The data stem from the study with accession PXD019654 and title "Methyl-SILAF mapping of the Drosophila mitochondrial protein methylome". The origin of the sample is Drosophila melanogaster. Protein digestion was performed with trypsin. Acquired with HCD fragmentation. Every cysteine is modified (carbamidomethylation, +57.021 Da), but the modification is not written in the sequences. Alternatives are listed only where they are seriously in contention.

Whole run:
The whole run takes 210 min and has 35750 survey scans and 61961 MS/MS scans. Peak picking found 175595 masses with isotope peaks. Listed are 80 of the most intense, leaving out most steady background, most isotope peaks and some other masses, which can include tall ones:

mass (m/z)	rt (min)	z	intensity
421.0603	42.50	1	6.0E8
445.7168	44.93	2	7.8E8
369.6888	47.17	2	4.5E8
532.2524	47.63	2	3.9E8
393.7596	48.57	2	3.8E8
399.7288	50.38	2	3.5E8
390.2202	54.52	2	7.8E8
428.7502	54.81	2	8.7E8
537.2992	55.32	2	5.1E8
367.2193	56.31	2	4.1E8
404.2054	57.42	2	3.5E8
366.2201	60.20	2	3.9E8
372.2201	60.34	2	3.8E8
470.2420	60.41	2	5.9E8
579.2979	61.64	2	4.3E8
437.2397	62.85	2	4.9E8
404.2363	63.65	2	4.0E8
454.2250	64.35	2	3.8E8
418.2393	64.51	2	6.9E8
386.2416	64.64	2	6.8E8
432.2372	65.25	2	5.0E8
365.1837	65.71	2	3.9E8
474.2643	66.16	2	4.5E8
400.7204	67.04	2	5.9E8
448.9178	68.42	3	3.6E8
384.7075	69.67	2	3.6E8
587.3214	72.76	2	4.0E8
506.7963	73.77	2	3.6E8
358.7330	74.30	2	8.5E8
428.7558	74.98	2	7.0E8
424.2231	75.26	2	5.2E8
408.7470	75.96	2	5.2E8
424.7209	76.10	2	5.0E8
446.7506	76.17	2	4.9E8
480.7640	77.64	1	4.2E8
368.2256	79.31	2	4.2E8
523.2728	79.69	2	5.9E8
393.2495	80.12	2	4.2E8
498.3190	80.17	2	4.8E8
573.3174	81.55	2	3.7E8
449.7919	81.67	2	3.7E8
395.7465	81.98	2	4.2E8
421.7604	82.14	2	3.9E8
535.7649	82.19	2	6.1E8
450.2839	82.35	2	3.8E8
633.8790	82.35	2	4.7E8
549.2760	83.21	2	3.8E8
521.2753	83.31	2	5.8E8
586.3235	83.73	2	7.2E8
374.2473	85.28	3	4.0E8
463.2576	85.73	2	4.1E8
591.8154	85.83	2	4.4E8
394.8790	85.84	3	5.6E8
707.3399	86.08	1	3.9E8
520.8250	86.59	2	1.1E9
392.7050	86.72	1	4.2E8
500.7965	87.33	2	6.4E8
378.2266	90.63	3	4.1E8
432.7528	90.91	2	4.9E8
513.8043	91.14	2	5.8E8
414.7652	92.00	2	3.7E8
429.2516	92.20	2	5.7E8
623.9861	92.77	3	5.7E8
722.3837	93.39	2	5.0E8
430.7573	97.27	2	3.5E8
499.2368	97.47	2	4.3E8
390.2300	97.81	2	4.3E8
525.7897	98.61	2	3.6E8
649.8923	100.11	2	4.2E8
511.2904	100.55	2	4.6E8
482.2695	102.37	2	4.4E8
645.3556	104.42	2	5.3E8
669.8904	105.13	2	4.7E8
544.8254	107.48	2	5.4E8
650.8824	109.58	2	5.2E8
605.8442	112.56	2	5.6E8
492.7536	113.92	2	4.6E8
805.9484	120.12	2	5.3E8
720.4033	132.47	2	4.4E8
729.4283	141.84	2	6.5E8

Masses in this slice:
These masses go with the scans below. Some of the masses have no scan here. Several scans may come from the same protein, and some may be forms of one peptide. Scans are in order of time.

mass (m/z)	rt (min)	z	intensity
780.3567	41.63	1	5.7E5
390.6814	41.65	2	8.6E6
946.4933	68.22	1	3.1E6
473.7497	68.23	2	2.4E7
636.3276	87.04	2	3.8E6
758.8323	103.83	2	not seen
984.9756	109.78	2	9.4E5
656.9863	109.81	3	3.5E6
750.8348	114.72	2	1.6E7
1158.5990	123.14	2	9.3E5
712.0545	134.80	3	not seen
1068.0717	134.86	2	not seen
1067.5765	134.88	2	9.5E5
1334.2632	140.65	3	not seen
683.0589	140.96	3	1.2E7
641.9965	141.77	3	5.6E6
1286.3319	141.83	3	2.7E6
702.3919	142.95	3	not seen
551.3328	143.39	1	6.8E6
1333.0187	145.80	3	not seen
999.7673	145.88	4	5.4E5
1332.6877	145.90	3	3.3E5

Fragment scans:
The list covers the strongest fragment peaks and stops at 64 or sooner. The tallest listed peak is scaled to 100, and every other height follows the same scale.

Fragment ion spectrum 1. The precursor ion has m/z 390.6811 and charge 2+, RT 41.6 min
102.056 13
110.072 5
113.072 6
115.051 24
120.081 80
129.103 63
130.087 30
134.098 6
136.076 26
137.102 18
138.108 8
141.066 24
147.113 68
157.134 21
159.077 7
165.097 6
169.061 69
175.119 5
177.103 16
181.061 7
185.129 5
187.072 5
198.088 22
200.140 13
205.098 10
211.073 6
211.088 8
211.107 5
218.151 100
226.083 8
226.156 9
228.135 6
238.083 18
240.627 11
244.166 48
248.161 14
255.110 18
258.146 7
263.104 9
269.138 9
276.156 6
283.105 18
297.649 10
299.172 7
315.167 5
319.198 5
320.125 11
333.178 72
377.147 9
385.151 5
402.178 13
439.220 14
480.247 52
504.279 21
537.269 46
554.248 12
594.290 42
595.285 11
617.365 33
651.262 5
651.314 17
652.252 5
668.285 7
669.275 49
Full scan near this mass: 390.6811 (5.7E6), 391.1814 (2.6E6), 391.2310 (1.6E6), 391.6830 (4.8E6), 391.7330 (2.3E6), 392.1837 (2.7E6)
ID: EGGGFDAK (confidence 99%)
Interpreted peaks: a1 102.056, internal GG 115.051, immonium F 120.081, y1-18 129.103, y1-17 130.087, y1 147.113, a2 159.077, b2-18 169.061, internal GF-28 177.103, b2 187.072, y2-18 200.140, internal GF 205.098, y2 218.151, b3-18 226.083, y4^2+ 240.627, internal FD 263.104, y5^2+ 269.138, b4-18 283.105, y6^2+ 297.649, y3-18 315.167, internal GFD 320.125, y3 333.178, internal GGFD 377.147, y4 480.247, y5 537.269, y6 594.290, y7 651.314

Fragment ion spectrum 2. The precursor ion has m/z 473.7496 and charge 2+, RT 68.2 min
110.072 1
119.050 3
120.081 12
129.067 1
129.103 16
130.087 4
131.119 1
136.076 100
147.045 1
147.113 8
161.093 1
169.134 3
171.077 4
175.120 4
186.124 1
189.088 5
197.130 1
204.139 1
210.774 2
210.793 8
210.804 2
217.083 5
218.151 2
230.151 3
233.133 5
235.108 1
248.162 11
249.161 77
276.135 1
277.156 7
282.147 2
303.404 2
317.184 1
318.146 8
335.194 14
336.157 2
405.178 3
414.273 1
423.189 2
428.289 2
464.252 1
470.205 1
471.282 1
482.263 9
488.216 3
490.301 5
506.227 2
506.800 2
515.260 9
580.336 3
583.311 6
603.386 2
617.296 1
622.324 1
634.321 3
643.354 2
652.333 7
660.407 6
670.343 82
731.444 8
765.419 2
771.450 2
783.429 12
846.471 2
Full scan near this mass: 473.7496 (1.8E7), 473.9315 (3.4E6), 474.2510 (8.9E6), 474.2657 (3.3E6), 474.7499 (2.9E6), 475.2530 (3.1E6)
ID: YISTFSTK (confidence 99%)
Interpreted peaks: immonium F 120.081, y1-18 129.103, y1-17 130.087, immonium Y 136.076, y1 147.113, internal ST-28 161.093, internal ST-18 171.077, internal ST 189.088, y2-18 230.151, internal FS 235.108, y2 248.162, a2 249.161, b2 277.156, y3-18 317.184, internal STF-18 318.146, y3 335.194, internal STF 336.157, internal STFS 423.189, y4-18 464.252, y4 482.263, y5 583.311, y6-18 652.333, y6 670.343, y7-18 765.419, y7 783.429
Probably co-isolated: TDAGLTITR, charge 2, m/z 474.26; its peaks: y1 175.120, b2 217.083, y4 490.301, y5 603.386, y6 660.407, y7 731.444, y8 846.471

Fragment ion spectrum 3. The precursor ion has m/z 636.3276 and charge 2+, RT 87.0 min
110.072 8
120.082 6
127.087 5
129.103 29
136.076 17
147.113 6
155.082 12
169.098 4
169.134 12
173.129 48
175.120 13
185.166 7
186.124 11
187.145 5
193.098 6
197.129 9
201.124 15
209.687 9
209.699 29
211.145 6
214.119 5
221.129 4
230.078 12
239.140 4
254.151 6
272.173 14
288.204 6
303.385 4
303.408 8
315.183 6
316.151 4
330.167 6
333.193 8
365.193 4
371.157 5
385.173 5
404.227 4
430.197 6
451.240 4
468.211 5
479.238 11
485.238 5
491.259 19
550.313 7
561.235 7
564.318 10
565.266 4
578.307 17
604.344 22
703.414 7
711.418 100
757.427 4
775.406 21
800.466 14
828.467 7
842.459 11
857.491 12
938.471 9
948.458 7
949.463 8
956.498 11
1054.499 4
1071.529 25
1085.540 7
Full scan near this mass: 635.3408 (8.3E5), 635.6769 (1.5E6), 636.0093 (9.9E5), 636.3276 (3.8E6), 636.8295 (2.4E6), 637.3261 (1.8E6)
ID: SIDNMPTQLPR (confidence 99%)
Interpreted peaks: a2 173.129, y1 175.120, b2 201.124, y2 272.173, b3 316.151, b4 430.197, b5 561.235, y6 711.418, y7 842.459, y8 956.498, y9-17 1054.499, y9 1071.529

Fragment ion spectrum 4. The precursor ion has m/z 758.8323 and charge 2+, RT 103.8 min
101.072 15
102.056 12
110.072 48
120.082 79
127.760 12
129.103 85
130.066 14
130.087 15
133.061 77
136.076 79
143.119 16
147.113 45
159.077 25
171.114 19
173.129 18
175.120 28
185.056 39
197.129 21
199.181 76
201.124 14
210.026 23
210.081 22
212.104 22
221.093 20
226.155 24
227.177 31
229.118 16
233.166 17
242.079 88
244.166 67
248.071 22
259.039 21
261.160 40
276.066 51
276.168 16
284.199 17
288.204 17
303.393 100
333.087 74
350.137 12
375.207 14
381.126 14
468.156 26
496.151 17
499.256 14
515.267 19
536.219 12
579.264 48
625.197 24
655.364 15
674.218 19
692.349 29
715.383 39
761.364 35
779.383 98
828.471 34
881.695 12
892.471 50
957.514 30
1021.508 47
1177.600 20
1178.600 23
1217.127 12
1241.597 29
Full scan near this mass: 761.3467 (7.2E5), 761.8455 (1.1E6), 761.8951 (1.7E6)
ID: DCGYEISLGM[+15.9949]MPK (confidence 95%)
Interpreted peaks: immonium E 102.056, y1-18 129.103, y1-17 130.087, immonium Y 136.076, y1 147.113, y2-18 226.155, y2 244.166, a2 248.071, b2 276.066, b3 333.087, internal GYE 350.137, y3 375.207, internal CGY 381.126, a4 468.156, b4 496.151, y5-64 515.267, y5 579.264, b5 625.197, y6 692.349, y7-64 715.383, y7-18 761.364, y7 779.383, y8-64 828.471, y8 892.471, y9-64 957.514, y9 1021.508, y11-64 1177.600, y11-64 iso1 1178.600, y11 1241.597

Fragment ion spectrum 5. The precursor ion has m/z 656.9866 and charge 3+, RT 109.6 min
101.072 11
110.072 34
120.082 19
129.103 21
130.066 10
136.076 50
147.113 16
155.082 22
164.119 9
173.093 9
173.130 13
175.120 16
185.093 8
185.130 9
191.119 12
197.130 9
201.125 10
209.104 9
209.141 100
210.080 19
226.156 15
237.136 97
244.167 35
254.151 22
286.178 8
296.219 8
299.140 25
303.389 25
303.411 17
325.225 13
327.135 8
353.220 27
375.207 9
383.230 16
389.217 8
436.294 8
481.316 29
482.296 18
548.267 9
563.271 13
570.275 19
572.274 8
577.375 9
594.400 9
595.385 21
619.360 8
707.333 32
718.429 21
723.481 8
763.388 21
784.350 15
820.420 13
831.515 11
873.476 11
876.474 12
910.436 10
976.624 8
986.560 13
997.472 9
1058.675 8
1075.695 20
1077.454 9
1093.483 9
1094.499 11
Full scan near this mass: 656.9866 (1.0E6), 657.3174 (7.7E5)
Compared with scan 4, the neutral mass is about 452.29 Da heavier. Recurring here: that scan's y1, y2 and y3.
ID: QAIRDCGYEISLGMMPK (confidence 90%)
Interpreted peaks: a1 101.072, y1-18 129.103, immonium Y 136.076, y1 147.113, y2-18 226.156, y2 244.167, y3 375.207, y5 563.271, y7 763.388, b7-17 784.350, y8 876.474, b9 1093.483

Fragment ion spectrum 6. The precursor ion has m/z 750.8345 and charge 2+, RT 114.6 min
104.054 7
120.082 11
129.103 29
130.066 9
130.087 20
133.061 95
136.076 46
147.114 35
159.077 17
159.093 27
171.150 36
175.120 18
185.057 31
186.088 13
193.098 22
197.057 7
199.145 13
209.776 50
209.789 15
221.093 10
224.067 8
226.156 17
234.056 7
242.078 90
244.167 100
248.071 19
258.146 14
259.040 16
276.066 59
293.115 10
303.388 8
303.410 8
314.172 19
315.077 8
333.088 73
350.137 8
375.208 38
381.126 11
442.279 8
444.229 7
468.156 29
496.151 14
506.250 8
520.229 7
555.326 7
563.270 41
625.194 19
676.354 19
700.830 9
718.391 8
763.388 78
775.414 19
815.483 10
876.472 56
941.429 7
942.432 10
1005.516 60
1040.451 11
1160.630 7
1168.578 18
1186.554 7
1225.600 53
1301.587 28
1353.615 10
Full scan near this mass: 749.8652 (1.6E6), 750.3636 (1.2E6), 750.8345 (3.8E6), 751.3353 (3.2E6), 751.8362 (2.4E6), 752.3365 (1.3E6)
Compared with scan 4, the neutral mass is about 16.00 Da lighter. Shared peaks include that scan's b2, b3, b4, b5, y1, y2 and y3. Moved by the same mass: that scan's y5 to 563.270, y6 to 676.354, y7 to 763.388, y8 to 876.472, y9 to 1005.516.
ID: DCGYEISLGMMPK (confidence 99%)
Interpreted peaks: immonium M 104.054, y1-18 129.103, y1-17 130.087, immonium Y 136.076, y1 147.114, internal GY-28 193.098, internal GY 221.093, y2-18 226.156, y2 244.167, a2 248.071, internal SLG 258.146, b2 276.066, internal YE 293.115, b3-18 315.077, b3 333.088, internal GYE 350.137, y3 375.208, internal CGY 381.126, a4 468.156, b4 496.151, y4 506.250, y5 563.270, b5 625.194, y6 676.354, y7 763.388, y8 876.472, y9 1005.516, y10 1168.578, y11 1225.600

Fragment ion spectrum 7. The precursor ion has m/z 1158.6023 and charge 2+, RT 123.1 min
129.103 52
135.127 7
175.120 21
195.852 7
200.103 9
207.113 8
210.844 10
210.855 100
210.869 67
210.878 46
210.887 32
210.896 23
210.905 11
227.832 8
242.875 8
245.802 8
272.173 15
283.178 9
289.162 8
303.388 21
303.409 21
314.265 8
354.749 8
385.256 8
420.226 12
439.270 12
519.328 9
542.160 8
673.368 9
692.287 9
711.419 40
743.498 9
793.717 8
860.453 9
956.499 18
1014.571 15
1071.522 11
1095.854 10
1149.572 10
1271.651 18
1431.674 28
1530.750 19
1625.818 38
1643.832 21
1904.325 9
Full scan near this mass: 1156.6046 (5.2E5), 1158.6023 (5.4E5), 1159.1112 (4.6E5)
Relative to scan 3, this peptide measures about 1044.55 Da heavier. The peaks in common include that scan's y1, y2, y6, y8 and y9.
ID: SFKGPGVLVCSIDNMPTQLPR (confidence 99%)
Interpreted peaks: y1 175.120, a2 207.113, y2 272.173, internal KGP 283.178, y3 385.256, b4 420.226, b7 673.368, y6 711.419, y8 956.499, y9 1071.522, y11 1271.651, y12 1431.674, y13 1530.750, y14-18 1625.818, y14 1643.832

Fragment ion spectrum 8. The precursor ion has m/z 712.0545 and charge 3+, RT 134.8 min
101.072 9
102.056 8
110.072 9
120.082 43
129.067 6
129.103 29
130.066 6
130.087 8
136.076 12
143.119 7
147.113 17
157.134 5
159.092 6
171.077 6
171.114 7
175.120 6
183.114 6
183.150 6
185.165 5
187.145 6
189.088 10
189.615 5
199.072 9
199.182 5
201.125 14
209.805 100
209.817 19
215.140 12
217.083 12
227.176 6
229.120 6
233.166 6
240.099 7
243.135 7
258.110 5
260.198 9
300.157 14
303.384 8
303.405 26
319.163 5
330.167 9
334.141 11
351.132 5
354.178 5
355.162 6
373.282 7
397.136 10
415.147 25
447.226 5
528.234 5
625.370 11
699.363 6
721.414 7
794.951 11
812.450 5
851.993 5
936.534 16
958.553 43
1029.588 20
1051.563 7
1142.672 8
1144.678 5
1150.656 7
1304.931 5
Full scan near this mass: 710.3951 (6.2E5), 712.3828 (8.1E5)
ID: ESTDLFGELLAPHVHDIIK (confidence 90%)
Interpreted peaks: a1 102.056, immonium H 110.072, immonium F 120.082, y1-18 129.103, y1-17 130.087, y1 147.113, y3^2+ 187.145, a2 189.088, b2-18 199.072, b2 217.083, y2 260.198, internal GEL 300.157, internal TDL 330.167, internal FGE 334.141, y3 373.282, b4-18 415.147, internal LFGE 447.226, b5-18 528.234, y5 625.370, internal PHVHDI 699.363, y13^2+ 721.414, y14^2+ 794.951, y8 958.553, y9 1029.588, y10 1142.672

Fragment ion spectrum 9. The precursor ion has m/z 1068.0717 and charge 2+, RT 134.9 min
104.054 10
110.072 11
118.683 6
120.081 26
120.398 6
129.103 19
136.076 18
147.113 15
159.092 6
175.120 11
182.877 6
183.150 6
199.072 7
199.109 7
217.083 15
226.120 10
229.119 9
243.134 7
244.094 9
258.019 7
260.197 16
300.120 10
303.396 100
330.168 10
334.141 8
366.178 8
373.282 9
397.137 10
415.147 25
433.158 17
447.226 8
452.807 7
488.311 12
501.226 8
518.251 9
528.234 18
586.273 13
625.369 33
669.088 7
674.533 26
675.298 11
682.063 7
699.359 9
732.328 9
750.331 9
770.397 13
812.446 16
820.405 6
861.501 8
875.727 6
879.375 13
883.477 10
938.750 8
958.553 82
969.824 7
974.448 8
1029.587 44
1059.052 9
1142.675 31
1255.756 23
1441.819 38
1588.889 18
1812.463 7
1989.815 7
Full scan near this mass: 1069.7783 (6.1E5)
ID: ESTDLFGELLAPHVHDIIK isolated at M+1 (confidence 99%)
Interpreted peaks: immonium H 110.072, immonium F 120.081, y1-18 129.103, y1 147.113, b2-18 199.072, b2 217.083, internal DL 229.119, internal EL 243.134, y2 260.197, b3-18 300.120, internal TDL 330.168, internal FGE 334.141, internal HDI 366.178, y3 373.282, b4-18 415.147, b4 433.158, internal LFGE 447.226, y4 488.311, b5-18 528.234, internal PHVHD 586.273, y5 625.369, b6-18 675.298, internal PHVHDI 699.359, b7-18 732.328, b7 750.331, y7 861.501, b8 879.375, y8 958.553, b9-18 974.448, y9 1029.587, prec-17^2+ 1059.052, y10 1142.675, y11 1255.756, y13 1441.819, y14 1588.889

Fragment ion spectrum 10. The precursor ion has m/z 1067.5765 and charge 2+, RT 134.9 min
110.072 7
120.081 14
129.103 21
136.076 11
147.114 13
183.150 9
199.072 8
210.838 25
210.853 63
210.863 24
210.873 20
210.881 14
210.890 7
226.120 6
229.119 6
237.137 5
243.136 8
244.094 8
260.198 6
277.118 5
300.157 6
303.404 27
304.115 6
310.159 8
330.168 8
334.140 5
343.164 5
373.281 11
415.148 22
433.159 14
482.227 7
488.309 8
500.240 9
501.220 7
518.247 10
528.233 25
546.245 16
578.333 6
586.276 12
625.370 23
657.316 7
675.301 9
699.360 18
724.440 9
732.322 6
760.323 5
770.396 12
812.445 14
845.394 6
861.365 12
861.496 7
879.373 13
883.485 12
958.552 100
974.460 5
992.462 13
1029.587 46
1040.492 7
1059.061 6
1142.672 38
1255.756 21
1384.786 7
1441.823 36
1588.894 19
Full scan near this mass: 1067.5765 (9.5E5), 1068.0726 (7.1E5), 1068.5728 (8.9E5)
Same neutral mass as scan 8, in a different charge state and at about the same time. Recurring here: that scan's y1, y2, y3, y5, y8, y9 and y10.
ID: ESTDLFGELLAPHVHDIIK (confidence 90%)
Interpreted peaks: immonium H 110.072, immonium F 120.081, y1-18 129.103, y1 147.114, b2-18 199.072, internal DL 229.119, internal HV 237.137, internal EL 243.136, y2 260.198, internal GEL 300.157, internal STD 304.115, internal TDL 330.168, internal FGE 334.140, y3 373.281, b4-18 415.148, b4 433.159, y4 488.309, a5 518.247, b5-18 528.233, b5 546.245, internal PHVHD 586.276, y5 625.370, b6-18 675.301, internal PHVHDI 699.360, y6 724.440, b7-18 732.322, b8-18 861.365, y7 861.496, b8 879.373, y8 958.552, b9-18 974.460, b9 992.462, y9 1029.587, prec-17^2+ 1059.061, y10 1142.672, y11 1255.756, y12 1384.786, y13 1441.823, y14 1588.894

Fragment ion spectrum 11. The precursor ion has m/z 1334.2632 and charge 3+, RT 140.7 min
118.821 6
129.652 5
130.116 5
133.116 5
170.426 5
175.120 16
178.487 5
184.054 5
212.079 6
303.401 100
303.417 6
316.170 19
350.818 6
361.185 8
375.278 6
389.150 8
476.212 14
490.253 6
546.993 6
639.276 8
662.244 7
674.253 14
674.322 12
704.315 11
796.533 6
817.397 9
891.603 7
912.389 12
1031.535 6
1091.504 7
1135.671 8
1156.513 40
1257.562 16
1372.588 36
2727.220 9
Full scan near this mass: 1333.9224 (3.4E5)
ID: MLAICDISADPGGSIEFMNECTTIDTPFCLYDADR isolated at M+2 (confidence 85%); alternatively another sequence or form (confidence 15%)
Interpreted peaks: y1 175.120, b3 316.170, y3 361.185, internal ICD 389.150, y4 476.212, y5 639.276, b6 704.315, b7 817.397, y7 912.389, y9 1156.513, y10 1257.562, y11 1372.588

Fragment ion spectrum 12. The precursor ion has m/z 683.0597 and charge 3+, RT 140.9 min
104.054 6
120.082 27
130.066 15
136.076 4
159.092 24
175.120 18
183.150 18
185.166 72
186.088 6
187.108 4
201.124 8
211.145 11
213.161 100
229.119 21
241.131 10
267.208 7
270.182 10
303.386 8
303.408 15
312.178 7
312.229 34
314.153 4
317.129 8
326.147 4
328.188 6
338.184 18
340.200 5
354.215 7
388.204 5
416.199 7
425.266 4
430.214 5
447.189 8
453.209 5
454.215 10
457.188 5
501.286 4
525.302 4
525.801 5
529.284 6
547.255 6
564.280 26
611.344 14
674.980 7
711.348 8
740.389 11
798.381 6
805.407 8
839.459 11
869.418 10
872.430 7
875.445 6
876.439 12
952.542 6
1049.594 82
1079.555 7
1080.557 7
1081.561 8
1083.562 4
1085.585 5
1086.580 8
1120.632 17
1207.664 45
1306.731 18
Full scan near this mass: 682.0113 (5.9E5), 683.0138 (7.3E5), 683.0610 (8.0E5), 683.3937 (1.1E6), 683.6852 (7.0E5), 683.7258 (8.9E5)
ID: VLVLGAGMVSAPLVEWLHR (confidence 99%)
Interpreted peaks: immonium M 104.054, immonium W 159.092, y1 175.120, internal PL-28 183.150, a2 185.166, internal GAG 186.088, internal VS 187.108, internal VE-28 201.124, internal PL 211.145, b2 213.161, internal VE 229.119, internal VLG 270.182, y2 312.178, b3 312.229, internal GAGM 317.129, y3 425.266, y8^2+ 525.302, y4 611.344, y5 740.389, y6 839.459, y7 952.542, y8 1049.594, y9 1120.632, y10 1207.664, y11 1306.731

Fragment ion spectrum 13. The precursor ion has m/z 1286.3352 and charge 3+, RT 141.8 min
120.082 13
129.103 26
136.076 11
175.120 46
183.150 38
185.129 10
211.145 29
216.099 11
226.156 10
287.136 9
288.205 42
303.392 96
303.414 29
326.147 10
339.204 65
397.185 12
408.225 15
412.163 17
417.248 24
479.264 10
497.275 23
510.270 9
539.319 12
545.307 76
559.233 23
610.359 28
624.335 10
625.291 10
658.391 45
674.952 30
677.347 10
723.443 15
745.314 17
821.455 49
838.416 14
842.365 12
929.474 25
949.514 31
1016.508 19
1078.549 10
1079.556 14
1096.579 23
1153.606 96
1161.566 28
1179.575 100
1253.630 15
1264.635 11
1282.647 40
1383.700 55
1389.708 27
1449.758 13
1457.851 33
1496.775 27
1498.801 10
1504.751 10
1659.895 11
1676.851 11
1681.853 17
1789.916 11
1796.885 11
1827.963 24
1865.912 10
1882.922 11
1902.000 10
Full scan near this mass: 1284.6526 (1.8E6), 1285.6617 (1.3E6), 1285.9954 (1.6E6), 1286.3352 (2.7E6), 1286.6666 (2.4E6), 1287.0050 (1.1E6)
ID: KPLAEENFSYPIQSAIIASNGQLTEGFQYIQELR isolated at M+2 (confidence 75%); alternatively KPLAEENFSYPIQSAIIASN[+0.9840]GQLTEGFQYIQELR isolated at M+1 (confidence 25%)
Interpreted peaks, assuming the first: immonium F 120.082, immonium Y 136.076, y1 175.120, internal PL-28 183.150, internal LA 185.129, internal PL 211.145, internal QS 216.099, b2 226.156, internal QSA 287.136, y2 288.205, internal PIQ 339.204, y3 417.248, internal PIQSA 497.275, b5 539.319, y4 545.307, internal PIQSAI 610.359, y5 658.391, y6 821.455, b15^2+ 838.416, b8 929.474, y7 949.514, b9 1016.508, y8-17 1079.556, y8 1096.579, y9 1153.606, b10-18 1161.566, b10 1179.575, y10-18 1264.635, y10 1282.647, y11 1383.700, b12 1389.708, y12 1496.775, y14 1681.853, y16-17 1865.912, y16 1882.922, b17 1902.000

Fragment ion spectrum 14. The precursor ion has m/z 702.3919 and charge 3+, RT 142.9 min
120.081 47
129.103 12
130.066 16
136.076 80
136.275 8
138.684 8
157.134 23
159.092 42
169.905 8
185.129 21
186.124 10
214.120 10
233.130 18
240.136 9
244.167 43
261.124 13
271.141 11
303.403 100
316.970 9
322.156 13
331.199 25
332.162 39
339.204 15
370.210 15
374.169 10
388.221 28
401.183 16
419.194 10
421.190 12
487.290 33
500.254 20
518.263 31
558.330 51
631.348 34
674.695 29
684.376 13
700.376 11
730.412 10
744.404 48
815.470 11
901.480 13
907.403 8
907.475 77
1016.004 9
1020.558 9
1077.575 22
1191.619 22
ID: IAPYASVIVNGIYWAVGSPK (confidence 99%)
Interpreted peaks: y1-18 129.103, immonium Y 136.076, a2 157.134, immonium W 159.092, b2 185.129, internal VN-28 186.124, internal VN 214.120, internal PY-28 233.130, y2 244.167, internal PY 261.124, internal VNG 271.141, y3 331.199, internal APY 332.162, y4-18 370.210, y4 388.221, internal PYAS 419.194, internal YWA 421.190, y5 487.290, internal PYASV 518.263, y6 558.330, internal PYASVI 631.348, b7-18 684.376, y7 744.404, b8 815.470, y8 907.475, y9 1020.558, y10 1077.575, y11 1191.619

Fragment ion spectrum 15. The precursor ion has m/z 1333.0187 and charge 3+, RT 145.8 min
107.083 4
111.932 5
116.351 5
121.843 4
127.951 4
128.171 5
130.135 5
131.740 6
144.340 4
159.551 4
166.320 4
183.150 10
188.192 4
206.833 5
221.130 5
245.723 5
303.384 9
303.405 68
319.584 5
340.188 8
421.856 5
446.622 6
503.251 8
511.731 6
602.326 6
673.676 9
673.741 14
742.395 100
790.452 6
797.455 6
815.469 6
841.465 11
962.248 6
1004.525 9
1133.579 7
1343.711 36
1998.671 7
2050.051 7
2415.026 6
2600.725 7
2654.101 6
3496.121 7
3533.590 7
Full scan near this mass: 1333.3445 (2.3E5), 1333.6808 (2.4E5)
ID: SIGPLTFVFTGSGNVSQGAQEVFSELPIEYVPPEMLR isolated at M+1 (confidence 55%); alternatively another sequence or form (confidence 45%)
Interpreted peaks: internal ELP 340.188, internal PIEY 503.251, y6 742.395, b8-18 797.455, b8 815.469, y7 841.465, y8 1004.525, y9 1133.579, y11 1343.711

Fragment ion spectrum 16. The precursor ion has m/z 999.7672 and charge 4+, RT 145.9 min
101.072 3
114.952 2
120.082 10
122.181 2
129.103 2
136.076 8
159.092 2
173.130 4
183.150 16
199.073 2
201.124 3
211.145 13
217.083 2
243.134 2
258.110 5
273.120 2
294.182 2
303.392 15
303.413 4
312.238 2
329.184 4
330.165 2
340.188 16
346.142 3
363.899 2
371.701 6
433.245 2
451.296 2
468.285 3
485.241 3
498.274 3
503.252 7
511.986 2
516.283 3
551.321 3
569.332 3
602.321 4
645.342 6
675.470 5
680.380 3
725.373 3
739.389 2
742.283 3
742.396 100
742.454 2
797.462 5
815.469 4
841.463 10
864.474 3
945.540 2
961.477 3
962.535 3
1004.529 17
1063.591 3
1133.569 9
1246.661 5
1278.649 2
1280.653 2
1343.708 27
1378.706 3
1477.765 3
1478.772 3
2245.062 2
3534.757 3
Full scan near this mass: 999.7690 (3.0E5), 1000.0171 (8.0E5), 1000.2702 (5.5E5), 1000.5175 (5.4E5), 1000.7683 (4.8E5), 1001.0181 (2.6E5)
ID: SIGPLTFVFTGSGNVSQGAQEVFSELPIEYVPPEMLR (confidence 90%)
Interpreted peaks: immonium Q 101.072, immonium F 120.082, immonium Y 136.076, a2 173.130, internal PL-28 183.150, internal SE-18 199.073, b2 201.124, internal PL 211.145, internal SE 217.083, internal EL 243.134, internal QE 258.110, internal SQG 273.120, internal VPP 294.182, internal SEL 330.165, internal ELP 340.188, y6^2+ 371.701, b5 468.285, internal PIEY 503.252, b6-18 551.321, b6 569.332, internal PIEYV 602.321, y5 645.342, y6-17 725.373, y6 742.396, b8-18 797.462, b8 815.469, y7 841.463, b9 962.535, y8 1004.529, b10 1063.591, y9 1133.569, y10 1246.661, y11 1343.708, b14 1378.706, b15 1477.765, b15 iso1 1478.772

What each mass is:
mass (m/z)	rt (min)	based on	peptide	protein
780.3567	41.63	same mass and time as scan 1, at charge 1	EGGGFDAK	Alpha-aminoadipic semialdehyde synthase, mitochondrial (Q6NP53)
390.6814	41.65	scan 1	EGGGFDAK	Alpha-aminoadipic semialdehyde synthase, mitochondrial (Q6NP53)
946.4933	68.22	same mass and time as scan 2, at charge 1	YISTFSTK	Alpha-aminoadipic semialdehyde synthase, mitochondrial (Q6NP53)
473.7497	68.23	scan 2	YISTFSTK	Alpha-aminoadipic semialdehyde synthase, mitochondrial (Q6NP53)
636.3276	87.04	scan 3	SIDNMPTQLPR	Alpha-aminoadipic semialdehyde synthase, mitochondrial (Q6NP53)
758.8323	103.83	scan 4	DCGYEISLGM[+15.9949]MPK	Alpha-aminoadipic semialdehyde synthase, mitochondrial (Q6NP53)
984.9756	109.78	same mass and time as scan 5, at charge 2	QAIRDCGYEISLGMMPK	Alpha-aminoadipic semialdehyde synthase, mitochondrial (Q6NP53)
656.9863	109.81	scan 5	QAIRDCGYEISLGMMPK	Alpha-aminoadipic semialdehyde synthase, mitochondrial (Q6NP53)
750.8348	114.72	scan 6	DCGYEISLGMMPK	Alpha-aminoadipic semialdehyde synthase, mitochondrial (Q6NP53)
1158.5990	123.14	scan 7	SFKGPGVLVCSIDNMPTQLPR	Alpha-aminoadipic semialdehyde synthase, mitochondrial (Q6NP53)
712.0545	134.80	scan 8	ESTDLFGELLAPHVHDIIK	Alpha-aminoadipic semialdehyde synthase, mitochondrial (Q6NP53)
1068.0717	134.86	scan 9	ESTDLFGELLAPHVHDIIK isolated at M+1	Alpha-aminoadipic semialdehyde synthase, mitochondrial (Q6NP53)
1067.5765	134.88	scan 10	ESTDLFGELLAPHVHDIIK	Alpha-aminoadipic semialdehyde synthase, mitochondrial (Q6NP53)
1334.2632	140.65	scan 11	MLAICDISADPGGSIEFMNECTTIDTPFCLYDADR isolated at M+2	Alpha-aminoadipic semialdehyde synthase, mitochondrial (Q6NP53)
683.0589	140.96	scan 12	VLVLGAGMVSAPLVEWLHR	Alpha-aminoadipic semialdehyde synthase, mitochondrial (Q6NP53)
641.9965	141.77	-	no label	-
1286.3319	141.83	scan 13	KPLAEENFSYPIQSAIIASNGQLTEGFQYIQELR isolated at M+2 (uncertain)	Alpha-aminoadipic semialdehyde synthase, mitochondrial (Q6NP53)
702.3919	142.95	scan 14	IAPYASVIVNGIYWAVGSPK	Alpha-aminoadipic semialdehyde synthase, mitochondrial (Q6NP53)
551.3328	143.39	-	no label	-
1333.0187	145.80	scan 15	SIGPLTFVFTGSGNVSQGAQEVFSELPIEYVPPEMLR isolated at M+1 (uncertain)	Alpha-aminoadipic semialdehyde synthase, mitochondrial (Q6NP53), if the peptide is right
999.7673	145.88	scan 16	SIGPLTFVFTGSGNVSQGAQEVFSELPIEYVPPEMLR	Alpha-aminoadipic semialdehyde synthase, mitochondrial (Q6NP53)
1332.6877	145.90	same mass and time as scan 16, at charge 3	SIGPLTFVFTGSGNVSQGAQEVFSELPIEYVPPEMLR	Alpha-aminoadipic semialdehyde synthase, mitochondrial (Q6NP53)

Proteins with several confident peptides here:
- Scans 1, 2, 3, 4, 5, 6, 7, 8, 9, 10, 11, 12, 13, 14 and 16: 12 peptides of Alpha-aminoadipic semialdehyde synthase, mitochondrial (BEST:CK02318, Q6NP53). These scans cover residues 230-283, 309-316, 325-352, 384-418, 424-463, 468-501 and 522-540 of its 964 residues. Scan 15 may belong here too.